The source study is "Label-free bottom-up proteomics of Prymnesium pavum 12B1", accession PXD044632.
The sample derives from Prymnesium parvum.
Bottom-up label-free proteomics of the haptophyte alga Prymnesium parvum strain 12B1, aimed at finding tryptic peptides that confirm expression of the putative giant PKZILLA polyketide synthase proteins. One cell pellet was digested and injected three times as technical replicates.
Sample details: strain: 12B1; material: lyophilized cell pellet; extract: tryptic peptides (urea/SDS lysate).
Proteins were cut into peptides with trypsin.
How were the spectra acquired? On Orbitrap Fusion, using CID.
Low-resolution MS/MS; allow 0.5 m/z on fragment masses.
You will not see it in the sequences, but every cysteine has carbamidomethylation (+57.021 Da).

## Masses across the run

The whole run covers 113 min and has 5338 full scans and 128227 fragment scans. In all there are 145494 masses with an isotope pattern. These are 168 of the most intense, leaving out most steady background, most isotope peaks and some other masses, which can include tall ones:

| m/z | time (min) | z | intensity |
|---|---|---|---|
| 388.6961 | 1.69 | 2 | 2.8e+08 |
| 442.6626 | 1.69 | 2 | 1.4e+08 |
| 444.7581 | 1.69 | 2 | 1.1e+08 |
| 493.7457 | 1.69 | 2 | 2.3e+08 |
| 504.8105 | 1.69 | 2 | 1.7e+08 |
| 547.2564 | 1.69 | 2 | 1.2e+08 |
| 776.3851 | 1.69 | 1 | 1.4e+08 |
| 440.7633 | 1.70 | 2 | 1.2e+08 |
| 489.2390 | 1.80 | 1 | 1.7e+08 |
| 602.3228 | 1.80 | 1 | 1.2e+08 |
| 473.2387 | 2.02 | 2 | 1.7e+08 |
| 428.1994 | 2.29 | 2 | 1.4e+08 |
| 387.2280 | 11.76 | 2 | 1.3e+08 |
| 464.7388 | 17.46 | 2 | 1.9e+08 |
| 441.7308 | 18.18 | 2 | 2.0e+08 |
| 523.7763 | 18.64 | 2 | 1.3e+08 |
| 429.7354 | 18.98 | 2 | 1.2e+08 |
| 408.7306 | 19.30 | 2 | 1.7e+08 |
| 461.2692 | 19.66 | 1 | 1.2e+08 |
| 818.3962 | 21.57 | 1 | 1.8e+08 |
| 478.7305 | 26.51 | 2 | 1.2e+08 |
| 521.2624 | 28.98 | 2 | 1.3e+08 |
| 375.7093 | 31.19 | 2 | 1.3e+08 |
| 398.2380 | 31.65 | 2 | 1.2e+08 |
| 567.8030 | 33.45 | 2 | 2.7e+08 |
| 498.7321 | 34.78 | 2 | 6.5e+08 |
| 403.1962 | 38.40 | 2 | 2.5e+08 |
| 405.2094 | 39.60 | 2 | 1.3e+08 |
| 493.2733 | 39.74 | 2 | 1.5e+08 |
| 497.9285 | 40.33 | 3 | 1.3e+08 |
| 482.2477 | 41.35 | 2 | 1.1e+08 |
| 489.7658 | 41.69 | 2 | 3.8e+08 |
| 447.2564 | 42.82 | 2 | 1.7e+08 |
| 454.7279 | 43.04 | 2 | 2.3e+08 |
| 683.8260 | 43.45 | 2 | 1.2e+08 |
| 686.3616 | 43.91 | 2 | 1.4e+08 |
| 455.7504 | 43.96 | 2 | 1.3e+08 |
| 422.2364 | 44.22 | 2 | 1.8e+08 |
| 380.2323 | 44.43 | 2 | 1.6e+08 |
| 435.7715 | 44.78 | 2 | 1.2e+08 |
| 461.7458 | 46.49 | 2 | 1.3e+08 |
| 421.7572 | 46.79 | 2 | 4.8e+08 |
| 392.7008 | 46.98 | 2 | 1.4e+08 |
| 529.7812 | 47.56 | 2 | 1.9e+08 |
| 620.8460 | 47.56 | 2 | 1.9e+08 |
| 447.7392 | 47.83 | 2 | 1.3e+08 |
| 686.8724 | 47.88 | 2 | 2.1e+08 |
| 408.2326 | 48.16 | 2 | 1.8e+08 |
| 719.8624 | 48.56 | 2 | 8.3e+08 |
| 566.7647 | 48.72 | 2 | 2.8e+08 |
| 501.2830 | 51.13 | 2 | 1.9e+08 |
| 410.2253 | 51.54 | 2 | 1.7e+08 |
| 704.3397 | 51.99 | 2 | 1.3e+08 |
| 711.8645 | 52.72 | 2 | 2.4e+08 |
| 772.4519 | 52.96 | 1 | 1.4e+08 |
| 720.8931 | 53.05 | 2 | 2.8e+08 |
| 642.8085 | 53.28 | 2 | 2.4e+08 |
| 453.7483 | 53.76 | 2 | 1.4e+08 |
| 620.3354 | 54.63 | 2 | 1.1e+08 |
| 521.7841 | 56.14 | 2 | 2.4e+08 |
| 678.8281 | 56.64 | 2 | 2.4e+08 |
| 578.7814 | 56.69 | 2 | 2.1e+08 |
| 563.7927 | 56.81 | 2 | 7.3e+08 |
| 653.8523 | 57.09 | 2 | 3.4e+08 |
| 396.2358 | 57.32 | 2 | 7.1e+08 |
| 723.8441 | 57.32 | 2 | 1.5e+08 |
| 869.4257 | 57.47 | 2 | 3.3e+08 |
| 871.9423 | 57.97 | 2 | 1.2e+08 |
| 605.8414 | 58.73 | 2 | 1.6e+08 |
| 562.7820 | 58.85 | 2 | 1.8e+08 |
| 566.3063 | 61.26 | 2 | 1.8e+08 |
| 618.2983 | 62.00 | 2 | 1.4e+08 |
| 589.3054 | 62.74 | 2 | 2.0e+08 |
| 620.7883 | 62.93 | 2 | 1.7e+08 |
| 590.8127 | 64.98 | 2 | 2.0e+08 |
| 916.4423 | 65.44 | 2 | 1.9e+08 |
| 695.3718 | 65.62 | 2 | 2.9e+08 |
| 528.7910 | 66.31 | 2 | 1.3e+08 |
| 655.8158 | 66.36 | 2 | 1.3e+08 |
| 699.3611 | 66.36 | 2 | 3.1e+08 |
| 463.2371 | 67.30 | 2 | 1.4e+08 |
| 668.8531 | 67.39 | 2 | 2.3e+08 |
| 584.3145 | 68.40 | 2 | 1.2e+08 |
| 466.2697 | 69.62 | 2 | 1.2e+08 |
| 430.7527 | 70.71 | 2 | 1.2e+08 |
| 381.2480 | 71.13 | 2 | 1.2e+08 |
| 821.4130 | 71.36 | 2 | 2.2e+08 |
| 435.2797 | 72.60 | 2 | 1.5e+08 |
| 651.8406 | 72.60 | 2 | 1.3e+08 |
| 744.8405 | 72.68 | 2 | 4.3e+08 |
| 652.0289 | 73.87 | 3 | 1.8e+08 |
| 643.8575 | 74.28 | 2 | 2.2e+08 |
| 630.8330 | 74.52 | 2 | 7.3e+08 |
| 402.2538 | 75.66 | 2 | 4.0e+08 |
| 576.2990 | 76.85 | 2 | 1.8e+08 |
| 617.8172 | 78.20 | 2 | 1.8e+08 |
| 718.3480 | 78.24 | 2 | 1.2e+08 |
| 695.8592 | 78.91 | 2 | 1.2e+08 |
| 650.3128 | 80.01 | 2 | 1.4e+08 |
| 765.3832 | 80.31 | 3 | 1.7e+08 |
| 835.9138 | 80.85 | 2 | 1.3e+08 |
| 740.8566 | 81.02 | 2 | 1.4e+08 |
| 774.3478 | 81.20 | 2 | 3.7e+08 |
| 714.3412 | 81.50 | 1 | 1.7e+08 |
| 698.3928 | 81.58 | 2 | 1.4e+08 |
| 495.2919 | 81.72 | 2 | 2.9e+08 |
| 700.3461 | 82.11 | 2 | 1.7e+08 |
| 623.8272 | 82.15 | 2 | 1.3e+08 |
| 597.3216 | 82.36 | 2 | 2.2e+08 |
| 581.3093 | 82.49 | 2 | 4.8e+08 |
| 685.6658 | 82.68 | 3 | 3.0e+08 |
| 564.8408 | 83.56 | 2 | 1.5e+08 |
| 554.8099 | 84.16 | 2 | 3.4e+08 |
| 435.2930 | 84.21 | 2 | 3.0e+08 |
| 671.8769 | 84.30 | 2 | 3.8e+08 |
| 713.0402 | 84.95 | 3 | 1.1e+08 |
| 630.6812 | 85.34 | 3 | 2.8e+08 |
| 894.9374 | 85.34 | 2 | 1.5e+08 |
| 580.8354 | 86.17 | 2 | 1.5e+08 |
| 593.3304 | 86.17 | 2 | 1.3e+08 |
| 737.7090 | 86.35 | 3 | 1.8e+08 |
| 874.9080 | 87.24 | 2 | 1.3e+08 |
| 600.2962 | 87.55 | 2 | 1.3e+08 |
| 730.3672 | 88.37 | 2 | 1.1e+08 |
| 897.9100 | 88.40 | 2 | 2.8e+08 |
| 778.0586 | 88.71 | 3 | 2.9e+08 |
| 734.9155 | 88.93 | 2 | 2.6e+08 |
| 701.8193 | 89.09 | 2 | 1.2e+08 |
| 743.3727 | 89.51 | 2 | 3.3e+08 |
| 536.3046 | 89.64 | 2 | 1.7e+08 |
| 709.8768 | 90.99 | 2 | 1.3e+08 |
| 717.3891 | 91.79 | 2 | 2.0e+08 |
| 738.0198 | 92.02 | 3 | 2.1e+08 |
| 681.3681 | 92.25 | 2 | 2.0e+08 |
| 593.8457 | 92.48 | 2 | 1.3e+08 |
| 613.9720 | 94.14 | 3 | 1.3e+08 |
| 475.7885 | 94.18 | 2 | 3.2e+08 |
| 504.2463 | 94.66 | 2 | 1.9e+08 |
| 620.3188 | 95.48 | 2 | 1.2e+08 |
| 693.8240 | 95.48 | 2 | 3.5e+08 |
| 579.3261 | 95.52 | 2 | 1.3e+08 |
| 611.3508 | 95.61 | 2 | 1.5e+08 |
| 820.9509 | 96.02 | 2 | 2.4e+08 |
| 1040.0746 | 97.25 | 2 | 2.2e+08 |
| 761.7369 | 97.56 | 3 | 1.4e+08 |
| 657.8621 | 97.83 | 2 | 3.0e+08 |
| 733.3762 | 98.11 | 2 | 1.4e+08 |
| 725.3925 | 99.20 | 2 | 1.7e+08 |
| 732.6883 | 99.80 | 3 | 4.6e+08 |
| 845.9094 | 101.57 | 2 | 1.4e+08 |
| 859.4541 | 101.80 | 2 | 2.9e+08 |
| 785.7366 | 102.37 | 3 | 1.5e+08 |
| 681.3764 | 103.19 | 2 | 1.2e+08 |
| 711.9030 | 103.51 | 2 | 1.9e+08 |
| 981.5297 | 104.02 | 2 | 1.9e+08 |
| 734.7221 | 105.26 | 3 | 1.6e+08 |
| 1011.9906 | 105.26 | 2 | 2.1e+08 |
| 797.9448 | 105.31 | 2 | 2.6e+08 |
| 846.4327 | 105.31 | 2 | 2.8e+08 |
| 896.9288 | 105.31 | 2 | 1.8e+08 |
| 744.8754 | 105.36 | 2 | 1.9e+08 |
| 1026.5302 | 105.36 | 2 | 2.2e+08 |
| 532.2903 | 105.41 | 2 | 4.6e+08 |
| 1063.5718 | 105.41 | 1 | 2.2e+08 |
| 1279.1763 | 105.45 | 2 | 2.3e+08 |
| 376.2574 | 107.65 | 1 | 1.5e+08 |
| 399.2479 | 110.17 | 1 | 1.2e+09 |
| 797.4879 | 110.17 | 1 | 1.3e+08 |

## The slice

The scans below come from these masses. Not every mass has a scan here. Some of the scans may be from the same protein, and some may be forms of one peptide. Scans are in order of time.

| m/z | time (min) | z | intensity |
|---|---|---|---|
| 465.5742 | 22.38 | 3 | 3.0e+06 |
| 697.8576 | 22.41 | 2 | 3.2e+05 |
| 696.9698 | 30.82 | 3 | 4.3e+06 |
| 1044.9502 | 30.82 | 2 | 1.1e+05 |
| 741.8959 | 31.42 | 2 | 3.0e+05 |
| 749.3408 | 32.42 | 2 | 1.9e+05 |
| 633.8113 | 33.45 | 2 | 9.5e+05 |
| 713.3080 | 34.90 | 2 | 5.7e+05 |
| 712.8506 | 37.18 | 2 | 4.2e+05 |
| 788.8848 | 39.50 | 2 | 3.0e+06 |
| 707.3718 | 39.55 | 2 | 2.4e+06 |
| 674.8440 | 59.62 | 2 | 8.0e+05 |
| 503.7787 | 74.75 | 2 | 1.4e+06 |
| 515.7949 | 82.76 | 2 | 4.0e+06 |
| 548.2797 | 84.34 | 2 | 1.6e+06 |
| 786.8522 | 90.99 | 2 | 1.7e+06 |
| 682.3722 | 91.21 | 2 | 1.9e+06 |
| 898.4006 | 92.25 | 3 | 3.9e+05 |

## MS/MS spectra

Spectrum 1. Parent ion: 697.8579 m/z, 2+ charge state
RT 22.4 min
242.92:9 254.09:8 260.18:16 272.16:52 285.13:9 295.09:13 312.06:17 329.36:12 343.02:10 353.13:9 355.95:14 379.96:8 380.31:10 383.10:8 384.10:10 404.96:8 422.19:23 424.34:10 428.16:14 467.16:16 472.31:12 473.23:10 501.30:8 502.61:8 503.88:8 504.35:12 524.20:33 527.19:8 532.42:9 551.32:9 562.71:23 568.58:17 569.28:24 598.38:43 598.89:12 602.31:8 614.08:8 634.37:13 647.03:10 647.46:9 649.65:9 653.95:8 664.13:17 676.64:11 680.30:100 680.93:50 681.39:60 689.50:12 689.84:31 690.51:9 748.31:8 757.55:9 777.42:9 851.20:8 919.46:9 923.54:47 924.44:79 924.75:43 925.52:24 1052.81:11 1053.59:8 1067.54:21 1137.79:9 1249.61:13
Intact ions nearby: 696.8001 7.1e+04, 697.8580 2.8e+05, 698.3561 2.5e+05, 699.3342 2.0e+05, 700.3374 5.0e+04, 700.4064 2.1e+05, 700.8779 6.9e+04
Call: AEAAEPEEPPVKK, probability 0.95
Assigned peaks: 254.09: b3-18; 272.16: b3; 472.31: b5; 527.19: y9^2; 551.32: b6-18; 569.28: b6; 680.30: b7-18; 689.84: prec-17^2; 923.54: y8; 924.44: b9

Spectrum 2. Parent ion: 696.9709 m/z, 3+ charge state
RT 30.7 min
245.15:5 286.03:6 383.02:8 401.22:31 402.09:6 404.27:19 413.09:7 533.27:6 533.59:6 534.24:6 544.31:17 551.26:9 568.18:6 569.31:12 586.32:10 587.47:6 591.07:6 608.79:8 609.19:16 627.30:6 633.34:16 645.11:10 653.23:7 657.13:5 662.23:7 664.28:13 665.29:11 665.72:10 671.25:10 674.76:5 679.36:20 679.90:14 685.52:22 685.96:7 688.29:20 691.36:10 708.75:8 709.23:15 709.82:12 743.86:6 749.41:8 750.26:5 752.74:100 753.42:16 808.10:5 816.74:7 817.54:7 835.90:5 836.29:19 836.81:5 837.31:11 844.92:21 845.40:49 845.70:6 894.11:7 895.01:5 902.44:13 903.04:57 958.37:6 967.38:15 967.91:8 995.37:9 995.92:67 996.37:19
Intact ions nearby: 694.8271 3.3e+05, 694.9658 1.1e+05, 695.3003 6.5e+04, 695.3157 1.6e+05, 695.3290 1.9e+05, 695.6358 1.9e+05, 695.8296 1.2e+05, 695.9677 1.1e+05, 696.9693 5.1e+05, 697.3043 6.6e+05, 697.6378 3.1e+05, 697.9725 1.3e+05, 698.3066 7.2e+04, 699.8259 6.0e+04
Call: VGEDGQSSLENHSSEEGATR, probability 0.99
Assigned peaks: 286.03: b3; 401.22: b4; 402.09: b4+i; 404.27: y4; 533.27: y5; 544.31: y10^2; 568.18: b6-18; 569.31: b6-17; 586.32: b6; 609.19: y11^2; 627.30: b12^2; 664.28: y19^3; 665.72: y12^2; 671.25: b13^2; 691.36: prec-18^3; 709.23: y13^2; 749.41: y7; 752.74: y14^2; 836.29: y8; 844.92: y16^2; 902.44: y17^2; 967.38: y18^2; 995.92: y19^2

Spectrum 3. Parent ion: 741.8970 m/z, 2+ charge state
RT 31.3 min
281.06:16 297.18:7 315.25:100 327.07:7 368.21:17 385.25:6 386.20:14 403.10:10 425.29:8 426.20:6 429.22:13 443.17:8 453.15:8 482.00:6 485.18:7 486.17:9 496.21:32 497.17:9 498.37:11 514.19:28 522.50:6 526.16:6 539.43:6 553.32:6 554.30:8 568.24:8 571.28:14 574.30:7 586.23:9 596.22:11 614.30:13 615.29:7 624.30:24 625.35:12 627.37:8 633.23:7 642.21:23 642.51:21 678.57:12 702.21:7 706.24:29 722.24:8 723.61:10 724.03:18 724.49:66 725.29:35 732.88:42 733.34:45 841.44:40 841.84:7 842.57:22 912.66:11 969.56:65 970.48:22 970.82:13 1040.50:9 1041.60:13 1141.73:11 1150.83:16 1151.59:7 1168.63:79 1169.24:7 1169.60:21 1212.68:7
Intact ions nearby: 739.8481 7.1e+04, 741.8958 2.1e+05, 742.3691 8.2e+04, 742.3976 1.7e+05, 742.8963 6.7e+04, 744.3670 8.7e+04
Call: AQAATAGATPGTAVPAK, probability 0.99
Assigned peaks: 297.18: y3-18; 315.25: y3; 425.29: b5-18; 443.17: b5; 496.21: b6-18; 514.19: b6; 553.32: b7-18; 554.30: b7-17; 571.28: b7; 586.23: y6; 614.30: a8; 624.30: b8-18; 642.21: b8 or y15^2; 733.34: prec-18^2; 841.44: y9; 912.66: y10; 969.56: y11; 970.48: y11+i; 1040.50: y12; 1141.73: y13; 1168.63: b14; 1212.68: y14

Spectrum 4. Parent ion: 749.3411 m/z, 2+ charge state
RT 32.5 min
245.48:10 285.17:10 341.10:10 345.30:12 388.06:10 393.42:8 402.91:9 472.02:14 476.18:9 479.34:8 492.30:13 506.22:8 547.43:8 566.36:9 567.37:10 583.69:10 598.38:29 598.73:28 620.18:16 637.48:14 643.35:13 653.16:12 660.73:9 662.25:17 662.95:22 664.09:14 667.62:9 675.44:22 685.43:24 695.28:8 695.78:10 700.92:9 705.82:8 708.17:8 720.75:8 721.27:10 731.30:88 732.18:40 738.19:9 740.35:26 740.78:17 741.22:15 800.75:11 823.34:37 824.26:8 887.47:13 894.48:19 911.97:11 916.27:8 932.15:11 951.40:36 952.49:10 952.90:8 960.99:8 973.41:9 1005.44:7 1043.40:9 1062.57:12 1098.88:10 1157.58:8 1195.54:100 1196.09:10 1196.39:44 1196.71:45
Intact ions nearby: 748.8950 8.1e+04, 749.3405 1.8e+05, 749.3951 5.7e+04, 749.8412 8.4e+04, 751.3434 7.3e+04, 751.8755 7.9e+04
Call: SSQPFGAGEASSSGTK, probability 0.99
Assigned peaks: 285.17: b3-18; 476.18: y11^2; 479.34: y5; 547.43: b5; 566.36: y6; 598.38: y13^2; 620.18: y7-17; 637.48: y7; 662.25: y14^2; 675.44: b7; 705.82: y15^2; 740.35: prec-18^2; 823.34: y9; 824.26: y9+i; 894.48: y10; 951.40: y11; 952.49: y11+i; 1195.54: y13

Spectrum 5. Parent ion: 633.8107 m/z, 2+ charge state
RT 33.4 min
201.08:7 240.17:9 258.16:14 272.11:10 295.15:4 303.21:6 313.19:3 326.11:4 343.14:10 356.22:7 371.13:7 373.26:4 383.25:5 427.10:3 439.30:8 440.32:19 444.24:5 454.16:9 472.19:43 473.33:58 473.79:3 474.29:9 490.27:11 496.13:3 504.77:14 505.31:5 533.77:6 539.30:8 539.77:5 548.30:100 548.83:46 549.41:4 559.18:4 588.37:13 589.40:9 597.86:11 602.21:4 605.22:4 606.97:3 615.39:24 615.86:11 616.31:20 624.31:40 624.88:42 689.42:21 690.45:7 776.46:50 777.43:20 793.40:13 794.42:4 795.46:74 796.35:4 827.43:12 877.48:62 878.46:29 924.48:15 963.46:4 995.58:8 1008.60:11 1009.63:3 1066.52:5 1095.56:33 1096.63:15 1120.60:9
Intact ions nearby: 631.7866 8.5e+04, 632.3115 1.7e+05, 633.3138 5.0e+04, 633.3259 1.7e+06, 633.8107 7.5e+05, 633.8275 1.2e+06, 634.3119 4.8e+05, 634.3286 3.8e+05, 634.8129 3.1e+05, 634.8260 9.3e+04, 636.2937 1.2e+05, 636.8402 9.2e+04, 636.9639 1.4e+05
Relative to scan 1, the neutral mass is about 128.09 Da lighter. Recurring here: that scan's b3 and b5. Shifted by that mass: that scan's y8 to 795.46 (y7 here).
Call: AEAAEPEEPPVK, probability 0.99
Assigned peaks: 201.08: b2; 272.11: b3; 343.14: b4; 440.32: y4; 444.24: a5; 454.16: b5-18; 472.19: b5; 533.77: y10^2; 624.88: prec-18^2; 795.46: y7; 796.35: y7+i; 827.43: b8; 924.48: y8; 995.58: y9; 1066.52: y10; 1120.60: b11

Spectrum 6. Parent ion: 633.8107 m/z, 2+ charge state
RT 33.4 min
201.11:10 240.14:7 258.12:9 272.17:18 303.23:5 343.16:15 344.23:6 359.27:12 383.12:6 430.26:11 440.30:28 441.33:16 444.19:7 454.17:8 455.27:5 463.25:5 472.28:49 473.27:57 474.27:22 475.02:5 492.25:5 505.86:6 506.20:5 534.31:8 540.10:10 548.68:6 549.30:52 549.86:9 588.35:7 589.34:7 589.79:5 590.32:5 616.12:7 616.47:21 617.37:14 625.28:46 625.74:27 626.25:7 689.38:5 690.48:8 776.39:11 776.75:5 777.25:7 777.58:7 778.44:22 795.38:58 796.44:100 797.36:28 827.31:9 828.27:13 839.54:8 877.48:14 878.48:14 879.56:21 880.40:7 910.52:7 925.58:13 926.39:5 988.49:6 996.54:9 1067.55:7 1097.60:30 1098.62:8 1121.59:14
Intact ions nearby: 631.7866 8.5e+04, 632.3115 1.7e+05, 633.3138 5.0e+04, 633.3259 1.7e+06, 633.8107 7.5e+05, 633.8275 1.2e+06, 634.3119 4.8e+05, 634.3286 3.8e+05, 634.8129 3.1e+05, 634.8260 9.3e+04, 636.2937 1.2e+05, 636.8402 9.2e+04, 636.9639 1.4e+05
Same precursor as scan 5 and at about the same time. Shared peaks include that scan's b2, b3, b5, b8, y4 and y7.
Call: AEAAEPEEPPVK, probability 0.90
Assigned peaks: 201.11: b2; 272.17: b3; 343.16: b4 or y3; 440.30: y4; 444.19: a5; 454.17: b5-18; 472.28: b5; 625.28: prec-18^2; 778.44: y7-17; 795.38: y7; 827.31: b8

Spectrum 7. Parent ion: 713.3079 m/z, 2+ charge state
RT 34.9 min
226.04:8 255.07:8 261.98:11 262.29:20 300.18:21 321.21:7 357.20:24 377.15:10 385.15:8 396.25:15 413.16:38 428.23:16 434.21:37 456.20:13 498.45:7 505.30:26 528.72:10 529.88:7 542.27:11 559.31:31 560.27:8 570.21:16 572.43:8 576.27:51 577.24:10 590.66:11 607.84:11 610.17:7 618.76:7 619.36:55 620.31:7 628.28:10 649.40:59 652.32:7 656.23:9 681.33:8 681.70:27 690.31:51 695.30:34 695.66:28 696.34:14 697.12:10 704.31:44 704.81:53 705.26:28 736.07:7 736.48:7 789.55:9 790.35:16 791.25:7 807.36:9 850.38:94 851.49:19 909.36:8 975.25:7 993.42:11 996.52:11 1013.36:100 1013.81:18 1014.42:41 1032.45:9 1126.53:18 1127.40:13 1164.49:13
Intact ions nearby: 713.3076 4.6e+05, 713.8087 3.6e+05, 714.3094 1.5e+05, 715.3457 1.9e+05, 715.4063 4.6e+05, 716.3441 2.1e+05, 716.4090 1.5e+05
Call: GNQLYCANAGDSR, probability 0.98
Assigned peaks: 262.29: y2; 300.18: b3; 377.15: y3; 385.15: a4; 396.25: b4-17; 413.16: b4; 434.21: y4; 498.45: y9-18^2; 505.30: y5; 559.31: b5-17; 560.27: b5-17+i; 576.27: b5; 577.24: b5+i; 618.76: y11-18^2; 619.36: y6; 620.31: y6+i; 690.31: y7; 704.31: prec-18^2; 736.48: b6; 790.35: b7-17; 791.25: b7-17+i; 807.36: b7; 850.38: y8; 851.49: y8+i; 1013.36: y9; 1032.45: b10-17; 1126.53: y10; 1127.40: y10+i; 1164.49: b11

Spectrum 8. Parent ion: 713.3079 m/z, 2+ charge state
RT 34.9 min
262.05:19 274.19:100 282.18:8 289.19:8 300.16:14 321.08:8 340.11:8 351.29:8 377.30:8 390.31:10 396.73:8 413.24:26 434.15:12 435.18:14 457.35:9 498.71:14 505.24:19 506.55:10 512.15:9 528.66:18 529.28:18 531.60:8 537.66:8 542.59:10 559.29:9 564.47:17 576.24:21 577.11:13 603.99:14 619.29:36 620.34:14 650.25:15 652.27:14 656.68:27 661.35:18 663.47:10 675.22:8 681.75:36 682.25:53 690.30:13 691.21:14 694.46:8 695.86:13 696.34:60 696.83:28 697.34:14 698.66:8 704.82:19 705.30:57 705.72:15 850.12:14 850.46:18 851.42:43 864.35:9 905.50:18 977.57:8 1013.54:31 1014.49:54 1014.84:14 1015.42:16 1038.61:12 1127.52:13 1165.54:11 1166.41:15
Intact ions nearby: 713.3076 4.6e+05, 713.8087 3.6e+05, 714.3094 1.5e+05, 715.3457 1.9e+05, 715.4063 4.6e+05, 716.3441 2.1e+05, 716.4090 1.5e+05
The same precursor as scan 7 and at about the same time. Shared peaks include that scan's y2, y3, y4, y5, y6, y7, y8 and y9.
Call: GNQLYCANAGDSR, probability 0.99
Assigned peaks: 262.05: y2; 282.18: b3-18; 300.16: b3; 377.30: y3; 413.24: b4; 434.15: y4; 505.24: y5; 559.29: b5-17; 576.24: b5; 619.29: y6; 620.34: y6+i; 690.30: y7; 705.30: prec-17^2; 850.46: y8; 1013.54: y9

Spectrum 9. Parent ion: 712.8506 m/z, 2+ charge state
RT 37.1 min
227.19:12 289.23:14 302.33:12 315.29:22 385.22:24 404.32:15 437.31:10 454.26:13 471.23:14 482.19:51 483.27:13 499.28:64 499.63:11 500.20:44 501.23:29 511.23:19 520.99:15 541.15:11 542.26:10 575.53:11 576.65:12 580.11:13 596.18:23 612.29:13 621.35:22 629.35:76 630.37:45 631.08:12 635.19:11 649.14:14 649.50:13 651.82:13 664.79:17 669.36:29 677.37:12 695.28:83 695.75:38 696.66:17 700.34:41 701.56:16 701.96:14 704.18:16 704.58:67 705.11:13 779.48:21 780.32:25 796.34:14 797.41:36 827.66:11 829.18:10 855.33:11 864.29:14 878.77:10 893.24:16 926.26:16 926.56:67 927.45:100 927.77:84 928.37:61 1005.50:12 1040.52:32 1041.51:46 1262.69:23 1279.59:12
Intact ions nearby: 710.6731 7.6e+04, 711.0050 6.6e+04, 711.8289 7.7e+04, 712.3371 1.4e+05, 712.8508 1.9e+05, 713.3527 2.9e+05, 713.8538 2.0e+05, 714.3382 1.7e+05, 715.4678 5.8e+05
Call: ALAENPEAPQDAAK, probability 0.99
Assigned peaks: 289.23: y3; 385.22: b4; 404.32: y4; 471.23: a5; 482.19: b5-17; 483.27: b5-17+i; 499.28: b5; 520.99: y10^2; 596.18: b6; 612.29: y6-17; 629.35: y6; 677.37: y13^2; 700.34: y7; 796.34: b8; 926.56: y9; 1040.52: y10

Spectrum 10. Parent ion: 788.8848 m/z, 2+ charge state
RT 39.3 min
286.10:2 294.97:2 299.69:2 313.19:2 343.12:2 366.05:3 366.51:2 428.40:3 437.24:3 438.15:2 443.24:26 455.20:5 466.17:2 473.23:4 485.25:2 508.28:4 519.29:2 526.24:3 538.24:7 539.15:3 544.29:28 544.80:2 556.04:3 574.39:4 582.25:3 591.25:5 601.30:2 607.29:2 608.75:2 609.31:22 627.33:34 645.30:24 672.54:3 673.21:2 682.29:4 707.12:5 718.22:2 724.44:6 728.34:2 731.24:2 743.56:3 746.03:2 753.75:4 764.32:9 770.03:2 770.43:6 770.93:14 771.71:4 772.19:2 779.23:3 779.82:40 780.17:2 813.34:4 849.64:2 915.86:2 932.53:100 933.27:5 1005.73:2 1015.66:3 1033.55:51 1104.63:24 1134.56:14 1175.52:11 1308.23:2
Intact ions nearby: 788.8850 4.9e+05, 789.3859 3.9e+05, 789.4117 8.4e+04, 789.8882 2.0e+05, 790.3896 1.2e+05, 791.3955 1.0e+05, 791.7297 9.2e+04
Call: AAASTAATPAGYTPGGGR, probability 0.99
Assigned peaks: 443.24: y5; 455.20: b6-18; 473.23: b6; 544.29: b7 or y6; 627.33: b8-18; 645.30: b8; 682.29: y15^2; 724.44: b9-18; 764.32: y8; 779.82: prec-18^2; 813.34: b10; 932.53: y10; 1033.55: y11; 1104.63: y12; 1134.56: b13; 1175.52: y13

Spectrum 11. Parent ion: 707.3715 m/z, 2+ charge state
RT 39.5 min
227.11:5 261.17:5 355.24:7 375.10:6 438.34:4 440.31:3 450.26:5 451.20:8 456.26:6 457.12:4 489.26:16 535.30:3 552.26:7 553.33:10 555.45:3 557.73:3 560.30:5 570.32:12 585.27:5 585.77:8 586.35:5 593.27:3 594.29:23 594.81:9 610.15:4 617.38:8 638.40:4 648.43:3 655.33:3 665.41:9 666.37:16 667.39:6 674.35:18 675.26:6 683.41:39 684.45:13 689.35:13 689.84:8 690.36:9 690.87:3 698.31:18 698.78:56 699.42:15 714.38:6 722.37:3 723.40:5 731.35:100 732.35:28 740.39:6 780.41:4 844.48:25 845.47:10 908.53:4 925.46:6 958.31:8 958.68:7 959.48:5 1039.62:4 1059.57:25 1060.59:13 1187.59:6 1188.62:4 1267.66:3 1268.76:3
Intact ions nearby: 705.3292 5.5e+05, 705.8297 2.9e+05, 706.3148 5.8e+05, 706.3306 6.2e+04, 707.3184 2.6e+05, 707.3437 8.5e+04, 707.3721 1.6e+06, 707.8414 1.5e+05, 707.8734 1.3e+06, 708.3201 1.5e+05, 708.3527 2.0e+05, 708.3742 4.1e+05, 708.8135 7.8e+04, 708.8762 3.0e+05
Call: LLQTNIGGGANNNK, probability 0.99
Assigned peaks: 227.11: b2; 261.17: y2; 355.24: b3; 375.10: y3; 438.34: b4-18; 456.26: b4; 489.26: y4; 552.26: b5-18; 553.33: b5-17; 560.30: y5; 570.32: b5; 594.29: y12^2; 617.38: y6; 655.33: a6; 665.41: b6-18; 666.37: b6-17; 667.39: b6-17+i; 674.35: y7; 675.26: y7+i; 683.41: b6; 684.45: b6+i; 698.78: prec-18^2; 714.38: y8-17; 722.37: b7-18; 723.40: b7-17; 731.35: y8; 732.35: y8+i; 740.39: b7; 780.41: b8-17; 844.48: y9; 845.47: y9+i; 908.53: b10-17; 925.46: b10; 1039.62: b11; 1059.57: y11; 1060.59: y11+i; 1187.59: y12; 1188.62: y12+i; 1267.66: b13

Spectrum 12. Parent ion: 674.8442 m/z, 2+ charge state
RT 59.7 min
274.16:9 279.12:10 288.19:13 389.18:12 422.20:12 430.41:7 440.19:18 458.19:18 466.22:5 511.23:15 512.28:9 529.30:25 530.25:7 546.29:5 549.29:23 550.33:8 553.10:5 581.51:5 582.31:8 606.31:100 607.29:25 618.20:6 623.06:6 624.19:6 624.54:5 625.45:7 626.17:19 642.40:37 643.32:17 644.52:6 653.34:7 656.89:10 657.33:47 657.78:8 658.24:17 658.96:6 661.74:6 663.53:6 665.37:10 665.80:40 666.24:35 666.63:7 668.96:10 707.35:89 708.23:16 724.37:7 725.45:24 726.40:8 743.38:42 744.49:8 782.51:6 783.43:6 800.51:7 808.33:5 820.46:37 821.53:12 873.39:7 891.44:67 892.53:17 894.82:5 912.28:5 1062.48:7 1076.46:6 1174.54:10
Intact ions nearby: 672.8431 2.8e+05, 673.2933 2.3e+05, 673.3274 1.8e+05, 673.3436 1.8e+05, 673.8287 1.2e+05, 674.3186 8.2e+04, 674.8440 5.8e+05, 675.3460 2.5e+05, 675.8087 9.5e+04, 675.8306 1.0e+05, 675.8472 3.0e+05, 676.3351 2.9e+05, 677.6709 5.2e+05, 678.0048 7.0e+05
Call: AATTLAITGCDVR, probability 0.99
Assigned peaks: 274.16: y2; 389.18: y3; 430.41: a5; 440.19: b5-18; 458.19: b5; 511.23: b6-18; 529.30: b6; 530.25: b6+i; 549.29: y4; 550.33: y4+i; 606.31: y5; 607.29: y5+i; 642.40: b7; 643.32: b7+i; 665.80: prec-18^2; 707.35: y6; 708.23: y6+i; 725.45: b8-18; 726.40: b8-18+i; 743.38: b8; 744.49: b8+i; 782.51: b9-18; 800.51: b9; 820.46: y7; 821.53: y7+i; 873.39: y8-18; 891.44: y8; 892.53: y8+i; 1174.54: b12

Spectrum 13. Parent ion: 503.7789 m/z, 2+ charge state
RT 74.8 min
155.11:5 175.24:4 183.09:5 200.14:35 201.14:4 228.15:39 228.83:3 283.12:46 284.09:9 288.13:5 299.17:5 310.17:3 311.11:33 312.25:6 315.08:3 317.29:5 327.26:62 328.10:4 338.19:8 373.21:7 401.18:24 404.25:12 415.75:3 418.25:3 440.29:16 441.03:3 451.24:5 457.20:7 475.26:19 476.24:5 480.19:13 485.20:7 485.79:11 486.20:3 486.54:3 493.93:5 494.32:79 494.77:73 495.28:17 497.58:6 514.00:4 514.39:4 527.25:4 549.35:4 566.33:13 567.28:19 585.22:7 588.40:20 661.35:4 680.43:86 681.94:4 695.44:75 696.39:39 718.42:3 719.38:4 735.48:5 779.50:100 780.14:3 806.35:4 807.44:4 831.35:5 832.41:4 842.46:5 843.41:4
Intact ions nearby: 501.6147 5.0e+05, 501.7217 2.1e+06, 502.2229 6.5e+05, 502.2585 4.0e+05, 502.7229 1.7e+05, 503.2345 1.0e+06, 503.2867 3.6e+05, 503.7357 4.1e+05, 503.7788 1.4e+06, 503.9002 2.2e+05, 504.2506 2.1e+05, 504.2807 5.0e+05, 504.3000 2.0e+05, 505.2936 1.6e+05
Call: NLVLSGFEK, probability 0.95
Assigned peaks: 200.14: a2; 228.15: b2; 299.17: a3; 310.17: b3-17; 327.26: b3; 440.29: b4; 480.19: y4; 494.32: prec-18^2; 527.25: b5; 549.35: y5-18; 566.33: b6-18; 567.28: y5; 680.43: y6; 779.50: y7; 842.46: b8-18

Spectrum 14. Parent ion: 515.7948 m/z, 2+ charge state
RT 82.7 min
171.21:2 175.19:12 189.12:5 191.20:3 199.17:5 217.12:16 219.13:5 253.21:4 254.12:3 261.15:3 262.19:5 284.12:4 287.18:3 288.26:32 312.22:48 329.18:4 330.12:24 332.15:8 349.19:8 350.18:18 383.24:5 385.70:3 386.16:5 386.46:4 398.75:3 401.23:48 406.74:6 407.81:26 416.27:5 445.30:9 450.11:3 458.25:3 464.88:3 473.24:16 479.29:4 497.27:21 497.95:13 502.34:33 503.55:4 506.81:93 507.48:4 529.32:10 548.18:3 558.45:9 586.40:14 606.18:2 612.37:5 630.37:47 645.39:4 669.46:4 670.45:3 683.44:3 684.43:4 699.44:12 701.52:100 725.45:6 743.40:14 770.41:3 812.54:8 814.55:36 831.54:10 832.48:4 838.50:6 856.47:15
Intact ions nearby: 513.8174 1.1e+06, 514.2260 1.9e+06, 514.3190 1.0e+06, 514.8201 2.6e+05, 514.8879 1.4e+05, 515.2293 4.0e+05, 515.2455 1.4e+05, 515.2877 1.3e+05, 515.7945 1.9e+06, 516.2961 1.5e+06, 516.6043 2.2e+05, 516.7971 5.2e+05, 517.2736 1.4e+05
Call: DTIAQTLLR, probability 0.99
Assigned peaks: 175.19: y1; 189.12: a2; 199.17: b2-18; 217.12: b2; 288.26: y2; 312.22: b3-18; 330.12: b3; 401.23: b4 or y3; 407.81: y7^2; 502.34: y4; 506.81: prec-18^2; 529.32: b5; 630.37: y5 or b6; 683.44: y6-18; 684.43: y6-17; 701.52: y6; 725.45: b7-18; 743.40: b7; 814.55: y7; 838.50: b8-18; 856.47: b8

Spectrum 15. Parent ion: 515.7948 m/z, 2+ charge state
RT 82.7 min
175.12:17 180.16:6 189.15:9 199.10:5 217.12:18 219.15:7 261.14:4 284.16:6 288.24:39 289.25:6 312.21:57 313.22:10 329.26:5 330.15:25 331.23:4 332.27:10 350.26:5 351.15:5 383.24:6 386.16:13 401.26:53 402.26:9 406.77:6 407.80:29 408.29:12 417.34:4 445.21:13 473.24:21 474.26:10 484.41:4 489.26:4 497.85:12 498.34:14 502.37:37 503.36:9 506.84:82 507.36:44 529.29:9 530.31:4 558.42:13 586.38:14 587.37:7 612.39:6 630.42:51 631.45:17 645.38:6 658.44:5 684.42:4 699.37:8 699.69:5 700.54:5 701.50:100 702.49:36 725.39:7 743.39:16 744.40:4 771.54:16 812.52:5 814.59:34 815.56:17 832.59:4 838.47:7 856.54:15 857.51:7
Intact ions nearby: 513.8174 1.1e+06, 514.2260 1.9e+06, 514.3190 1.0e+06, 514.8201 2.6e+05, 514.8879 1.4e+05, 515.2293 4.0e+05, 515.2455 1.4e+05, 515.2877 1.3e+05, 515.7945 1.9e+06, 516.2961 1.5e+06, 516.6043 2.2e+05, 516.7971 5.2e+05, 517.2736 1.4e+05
The same precursor as scan 14 and at about the same time. The peaks in common include that scan's b7, b8, y1, y2, y4, y6, y7 and y7^2.
Call: DTIAQTLLR, probability 0.99
Assigned peaks: 175.12: y1; 189.15: a2; 199.10: b2-18; 217.12: b2; 288.24: y2; 312.21: b3-18; 330.15: b3; 401.26: b4 or y3; 407.80: y7^2; 484.41: y4-18; 502.37: y4; 503.36: y4+i; 506.84: prec-18^2; 529.29: b5; 630.42: y5; 631.45: y5+i; 684.42: y6-17; 701.50: y6; 702.49: y6+i; 725.39: b7-18; 743.39: b7; 744.40: b7+i; 814.59: y7; 815.56: y7+i; 838.47: b8-18; 856.54: b8; 857.51: b8+i

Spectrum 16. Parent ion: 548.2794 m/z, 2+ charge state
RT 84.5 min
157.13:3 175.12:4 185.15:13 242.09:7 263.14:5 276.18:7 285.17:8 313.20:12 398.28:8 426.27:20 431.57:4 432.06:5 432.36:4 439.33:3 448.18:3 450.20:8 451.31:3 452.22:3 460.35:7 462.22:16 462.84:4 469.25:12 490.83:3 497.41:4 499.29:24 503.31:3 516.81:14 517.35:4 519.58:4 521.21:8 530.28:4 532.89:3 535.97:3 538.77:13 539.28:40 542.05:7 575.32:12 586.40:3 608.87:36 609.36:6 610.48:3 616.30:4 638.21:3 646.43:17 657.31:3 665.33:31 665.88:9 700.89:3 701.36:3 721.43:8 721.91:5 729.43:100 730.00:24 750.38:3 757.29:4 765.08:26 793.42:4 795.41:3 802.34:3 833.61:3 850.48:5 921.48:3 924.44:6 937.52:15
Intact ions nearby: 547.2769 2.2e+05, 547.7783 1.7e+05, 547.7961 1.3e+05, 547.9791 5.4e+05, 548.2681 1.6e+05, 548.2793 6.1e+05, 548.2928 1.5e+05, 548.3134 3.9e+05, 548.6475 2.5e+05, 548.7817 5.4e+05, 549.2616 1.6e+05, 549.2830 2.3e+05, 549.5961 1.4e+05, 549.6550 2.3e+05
Call: SASGFALWTR, probability 0.99
Assigned peaks: 157.13: y1-18; 175.12: y1; 276.18: y2; 285.17: b4-18; 450.20: b5; 451.31: b5+i; 462.22: y3; 469.25: y8^2; 503.31: b6-18; 521.21: b6; 539.28: prec-18^2; 575.32: y4; 616.30: b7-18; 646.43: y5; 793.42: y6; 802.34: b8-18; 850.48: y7; 921.48: b9; 937.52: y8

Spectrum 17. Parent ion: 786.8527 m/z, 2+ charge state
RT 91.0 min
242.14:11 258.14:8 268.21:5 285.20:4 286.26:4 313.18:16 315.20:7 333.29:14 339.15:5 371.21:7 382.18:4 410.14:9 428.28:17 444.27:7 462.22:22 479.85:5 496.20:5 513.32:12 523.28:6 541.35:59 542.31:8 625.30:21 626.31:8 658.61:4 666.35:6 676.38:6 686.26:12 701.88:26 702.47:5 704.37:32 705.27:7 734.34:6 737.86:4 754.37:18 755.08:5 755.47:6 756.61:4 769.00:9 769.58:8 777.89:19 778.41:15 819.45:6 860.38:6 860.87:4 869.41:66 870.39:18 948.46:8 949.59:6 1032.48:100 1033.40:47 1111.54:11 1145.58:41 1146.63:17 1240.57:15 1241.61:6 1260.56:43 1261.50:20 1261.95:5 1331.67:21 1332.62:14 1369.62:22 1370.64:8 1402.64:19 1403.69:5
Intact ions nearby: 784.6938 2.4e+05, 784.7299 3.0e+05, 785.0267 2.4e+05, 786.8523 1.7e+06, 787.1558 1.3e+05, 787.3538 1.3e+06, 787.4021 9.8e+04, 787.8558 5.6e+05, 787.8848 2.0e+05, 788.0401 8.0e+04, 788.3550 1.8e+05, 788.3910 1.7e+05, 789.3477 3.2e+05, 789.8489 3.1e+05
Call: GIAADLYDEYEEGK, probability 0.99
Assigned peaks: 242.14: b3; 285.20: a4; 313.18: b4; 315.20: y3-18; 333.29: y3; 410.14: b5-18; 428.28: b5; 444.27: y4-18; 462.22: y4; 513.32: a6; 523.28: b6-18; 541.35: b6; 542.31: b6+i; 625.30: y5; 626.31: y5+i; 666.35: y11^2; 676.38: a7; 701.88: y12^2; 704.37: b7; 705.27: b7+i; 754.37: y6; 777.89: prec-18^2; 819.45: b8; 869.41: y7; 870.39: y7+i; 948.46: b9; 949.59: b9+i; 1032.48: y8; 1033.40: y8+i; 1111.54: b10; 1145.58: y9; 1146.63: y9+i; 1240.57: b11; 1241.61: b11+i; 1260.56: y10; 1261.50: y10+i; 1331.67: y11; 1332.62: y11+i; 1369.62: b12; 1370.64: b12+i; 1402.64: y12; 1403.69: y12+i

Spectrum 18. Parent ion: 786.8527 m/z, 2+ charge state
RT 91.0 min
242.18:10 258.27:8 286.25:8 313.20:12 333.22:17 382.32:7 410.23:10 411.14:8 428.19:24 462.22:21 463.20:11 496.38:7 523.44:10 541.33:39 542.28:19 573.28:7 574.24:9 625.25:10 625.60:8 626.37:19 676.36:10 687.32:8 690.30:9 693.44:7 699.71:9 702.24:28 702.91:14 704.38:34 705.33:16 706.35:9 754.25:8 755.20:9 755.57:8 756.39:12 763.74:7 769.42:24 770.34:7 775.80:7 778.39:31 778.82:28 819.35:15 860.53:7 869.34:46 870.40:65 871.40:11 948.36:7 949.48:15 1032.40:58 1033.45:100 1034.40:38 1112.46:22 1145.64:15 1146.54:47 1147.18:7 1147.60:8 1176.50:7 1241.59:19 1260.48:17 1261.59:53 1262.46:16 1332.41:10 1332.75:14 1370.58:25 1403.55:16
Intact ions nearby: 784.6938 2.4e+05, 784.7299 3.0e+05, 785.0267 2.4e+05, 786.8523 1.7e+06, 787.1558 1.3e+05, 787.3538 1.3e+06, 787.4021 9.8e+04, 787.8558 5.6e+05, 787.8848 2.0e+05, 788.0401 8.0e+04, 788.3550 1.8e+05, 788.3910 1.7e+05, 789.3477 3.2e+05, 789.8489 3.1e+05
Same precursor as scan 17 and at about the same time. Shared peaks include that scan's y3, y4, y5, y6, y7, y8, y9 and y10.
Call: GIAADLYDEYEEGK, probability 0.99
Assigned peaks: 242.18: b3; 313.20: b4; 333.22: y3; 410.23: b5-18; 428.19: b5; 462.22: y4; 541.33: b6; 573.28: y9^2; 625.25: y5; 676.36: a7; 687.32: b7-17; 704.38: b7; 705.33: b7+i; 754.25: y6; 819.35: b8; 869.34: y7; 948.36: b9; 1032.40: y8; 1145.64: y9; 1260.48: y10

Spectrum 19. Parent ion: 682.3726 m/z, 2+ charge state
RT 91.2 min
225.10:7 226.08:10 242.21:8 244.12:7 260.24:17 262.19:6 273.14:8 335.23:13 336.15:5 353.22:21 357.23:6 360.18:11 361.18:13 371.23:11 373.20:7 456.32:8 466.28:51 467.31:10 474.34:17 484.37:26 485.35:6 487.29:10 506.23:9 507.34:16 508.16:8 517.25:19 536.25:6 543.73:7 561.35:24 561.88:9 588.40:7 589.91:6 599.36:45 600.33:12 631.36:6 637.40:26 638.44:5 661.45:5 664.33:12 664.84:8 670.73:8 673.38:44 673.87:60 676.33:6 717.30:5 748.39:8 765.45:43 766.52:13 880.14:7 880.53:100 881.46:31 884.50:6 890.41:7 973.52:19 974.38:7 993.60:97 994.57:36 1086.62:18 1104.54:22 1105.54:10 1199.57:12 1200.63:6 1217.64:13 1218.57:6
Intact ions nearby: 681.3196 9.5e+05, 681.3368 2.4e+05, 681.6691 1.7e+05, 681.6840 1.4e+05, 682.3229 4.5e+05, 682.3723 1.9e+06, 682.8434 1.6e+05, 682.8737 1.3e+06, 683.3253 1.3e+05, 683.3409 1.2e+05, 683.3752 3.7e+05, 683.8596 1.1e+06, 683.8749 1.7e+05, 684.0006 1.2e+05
Call: VAAELGIGTYELK, probability 0.75
Assigned peaks: 242.21: b3; 260.24: y2; 353.22: b4-18; 371.23: b4; 456.32: a5; 466.28: b5-18; 467.31: b5-18+i; 484.37: b5; 485.35: b5+i; 561.88: y10^2; 588.40: y11-18^2; 673.87: prec-18^2; 880.53: y8; 881.46: y8+i; 993.60: y9; 994.57: y9+i; 1086.62: b11-18; 1104.54: b11; 1105.54: b11+i; 1199.57: b12-18; 1200.63: b12-18+i; 1217.64: b12; 1218.57: b12+i

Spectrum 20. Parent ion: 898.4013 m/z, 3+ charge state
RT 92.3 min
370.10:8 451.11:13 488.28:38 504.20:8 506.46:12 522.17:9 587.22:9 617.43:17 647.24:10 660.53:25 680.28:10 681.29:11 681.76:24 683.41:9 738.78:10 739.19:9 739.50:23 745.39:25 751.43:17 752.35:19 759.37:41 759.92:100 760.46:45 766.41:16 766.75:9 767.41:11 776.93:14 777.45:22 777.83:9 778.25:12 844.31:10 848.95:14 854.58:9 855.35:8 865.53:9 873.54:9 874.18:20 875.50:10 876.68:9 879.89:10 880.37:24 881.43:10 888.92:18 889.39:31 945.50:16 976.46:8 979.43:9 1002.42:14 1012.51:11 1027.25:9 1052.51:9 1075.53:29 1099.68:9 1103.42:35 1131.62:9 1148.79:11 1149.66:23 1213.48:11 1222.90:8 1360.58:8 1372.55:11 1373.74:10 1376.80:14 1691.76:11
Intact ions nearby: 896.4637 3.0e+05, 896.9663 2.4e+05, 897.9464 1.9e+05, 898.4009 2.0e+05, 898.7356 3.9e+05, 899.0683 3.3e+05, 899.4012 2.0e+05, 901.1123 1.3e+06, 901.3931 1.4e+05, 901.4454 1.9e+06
Call: LFAGEETDLVDATEAEGAEQEPSER, probability 0.90
Assigned peaks: 488.28: y4; 617.43: y5; 647.24: b6; 681.76: b13^2; 745.39: y6; 752.35: y14^2; 945.50: y8; 976.46: b9; 1002.42: y9; 1075.53: b10; 1103.42: b21^2; 1131.62: y10; 1691.76: b16

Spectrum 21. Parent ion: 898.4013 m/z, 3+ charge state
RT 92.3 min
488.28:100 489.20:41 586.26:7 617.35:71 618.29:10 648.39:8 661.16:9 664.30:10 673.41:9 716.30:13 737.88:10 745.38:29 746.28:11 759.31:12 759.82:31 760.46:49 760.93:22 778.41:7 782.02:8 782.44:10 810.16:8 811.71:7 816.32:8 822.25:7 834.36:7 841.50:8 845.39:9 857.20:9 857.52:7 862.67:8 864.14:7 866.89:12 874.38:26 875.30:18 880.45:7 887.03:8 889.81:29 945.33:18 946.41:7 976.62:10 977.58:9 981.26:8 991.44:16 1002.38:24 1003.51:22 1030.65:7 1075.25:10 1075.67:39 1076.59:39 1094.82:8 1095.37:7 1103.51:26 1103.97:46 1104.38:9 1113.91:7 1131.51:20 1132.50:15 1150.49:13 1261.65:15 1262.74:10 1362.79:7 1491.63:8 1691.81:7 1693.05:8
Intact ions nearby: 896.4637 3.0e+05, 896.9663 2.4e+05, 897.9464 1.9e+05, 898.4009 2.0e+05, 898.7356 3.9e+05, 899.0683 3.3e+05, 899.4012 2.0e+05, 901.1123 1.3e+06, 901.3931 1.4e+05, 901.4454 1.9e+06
The same precursor as scan 20 and at about the same time. Recurring here: scan 20's b10, b16, y4, y5, y6, y8, y9 and y10.
Call: LFAGEETDLVDATEAEGAEQEPSER, probability 0.99
Assigned peaks: 488.28: y4; 489.20: y4+i; 617.35: y5; 618.29: y5+i; 745.38: y6; 746.28: y6+i; 782.02: b15^2; 810.16: y15^2; 845.39: b8-18; 857.52: y7-17; 874.38: y7; 875.30: y7+i; 945.33: y8; 946.41: y8+i; 976.62: b9; 1002.38: y9; 1075.67: b10; 1103.97: b21^2; 1131.51: y10; 1132.50: y10+i; 1261.65: b12; 1262.74: b12+i; 1362.79: b13; 1491.63: b14; 1691.81: b16

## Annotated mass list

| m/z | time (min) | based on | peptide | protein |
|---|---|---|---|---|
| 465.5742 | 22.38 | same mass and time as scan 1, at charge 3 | AEAAEPEEPPVKK | NAD(P)(+)--arginine ADP-ribosyltransferase (A0AB34IL50) |
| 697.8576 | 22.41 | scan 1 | AEAAEPEEPPVKK | NAD(P)(+)--arginine ADP-ribosyltransferase (A0AB34IL50) |
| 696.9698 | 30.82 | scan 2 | VGEDGQSSLENHSSEEGATR | NAD(P)(+)--arginine ADP-ribosyltransferase (A0AB34IL50) |
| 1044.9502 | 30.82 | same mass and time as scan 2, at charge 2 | VGEDGQSSLENHSSEEGATR | NAD(P)(+)--arginine ADP-ribosyltransferase (A0AB34IL50) |
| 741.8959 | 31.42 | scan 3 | AQAATAGATPGTAVPAK | PPM-type phosphatase domain-containing protein (A0AB34JIH8) |
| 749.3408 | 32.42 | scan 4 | SSQPFGAGEASSSGTK | PPM-type phosphatase domain-containing protein (A0AB34JIH8) |
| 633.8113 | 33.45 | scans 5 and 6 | AEAAEPEEPPVK | NAD(P)(+)--arginine ADP-ribosyltransferase (A0AB34IL50) |
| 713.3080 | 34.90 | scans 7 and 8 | GNQLYCANAGDSR | PPM-type phosphatase domain-containing protein (A0AB34JIH8) |
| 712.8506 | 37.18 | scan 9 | ALAENPEAPQDAAK | PPM-type phosphatase domain-containing protein (A0AB34JIH8) |
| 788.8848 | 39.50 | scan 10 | AAASTAATPAGYTPGGGR | NAD(P)(+)--arginine ADP-ribosyltransferase (A0AB34IL50) |
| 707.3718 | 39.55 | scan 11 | LLQTNIGGGANNNK | NAD(P)(+)--arginine ADP-ribosyltransferase (A0AB34IL50) |
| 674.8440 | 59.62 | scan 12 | AATTLAITGCDVR | SUMO-activating enzyme subunit (A0AB34JJB8) |
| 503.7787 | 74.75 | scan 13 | NLVLSGFEK | SUMO-activating enzyme subunit (A0AB34JJB8) |
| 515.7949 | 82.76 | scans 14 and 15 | DTIAQTLLR | Uncharacterized protein (A0AB34IC63) |
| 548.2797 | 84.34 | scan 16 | SASGFALWTR | NAD(P)(+)--arginine ADP-ribosyltransferase (A0AB34IL50) |
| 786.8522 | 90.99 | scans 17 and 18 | GIAADLYDEYEEGK | NAD(P)(+)--arginine ADP-ribosyltransferase (A0AB34IL50) |
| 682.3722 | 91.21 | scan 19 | VAAELGIGTYELK (uncertain) | PPM-type phosphatase domain-containing protein (A0AB34JIH8), if the peptide is right |
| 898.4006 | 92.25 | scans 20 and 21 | LFAGEETDLVDATEAEGAEQEPSER | SUMO-activating enzyme subunit (A0AB34JJB8) |

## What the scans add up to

- Scans 1, 2, 5, 6, 10, 11, 16, 17 and 18: 7 peptides of NAD(P)(+)--arginine ADP-ribosyltransferase (AB1Y20_013272, A0AB34IL50). These scans cover residues 95-107, 170-187, 209-222, 231-240, 244-263 and 525-538 of its 623 residues.
- Scans 3, 4, 7, 8 and 9: 4 peptides of PPM-type phosphatase domain-containing protein (AB1Y20_021369, A0AB34JIH8). These scans cover residues 304-319, 589-601, 715-728 and 1133-1149 of its 1206 residues. Scan 19 may belong here too.
- Scans 12, 13, 20 and 21: 3 peptides of SUMO-activating enzyme subunit (AB1Y20_021062, A0AB34JJB8). These scans cover residues 4-16, 35-43 and 199-223 of its 597 residues.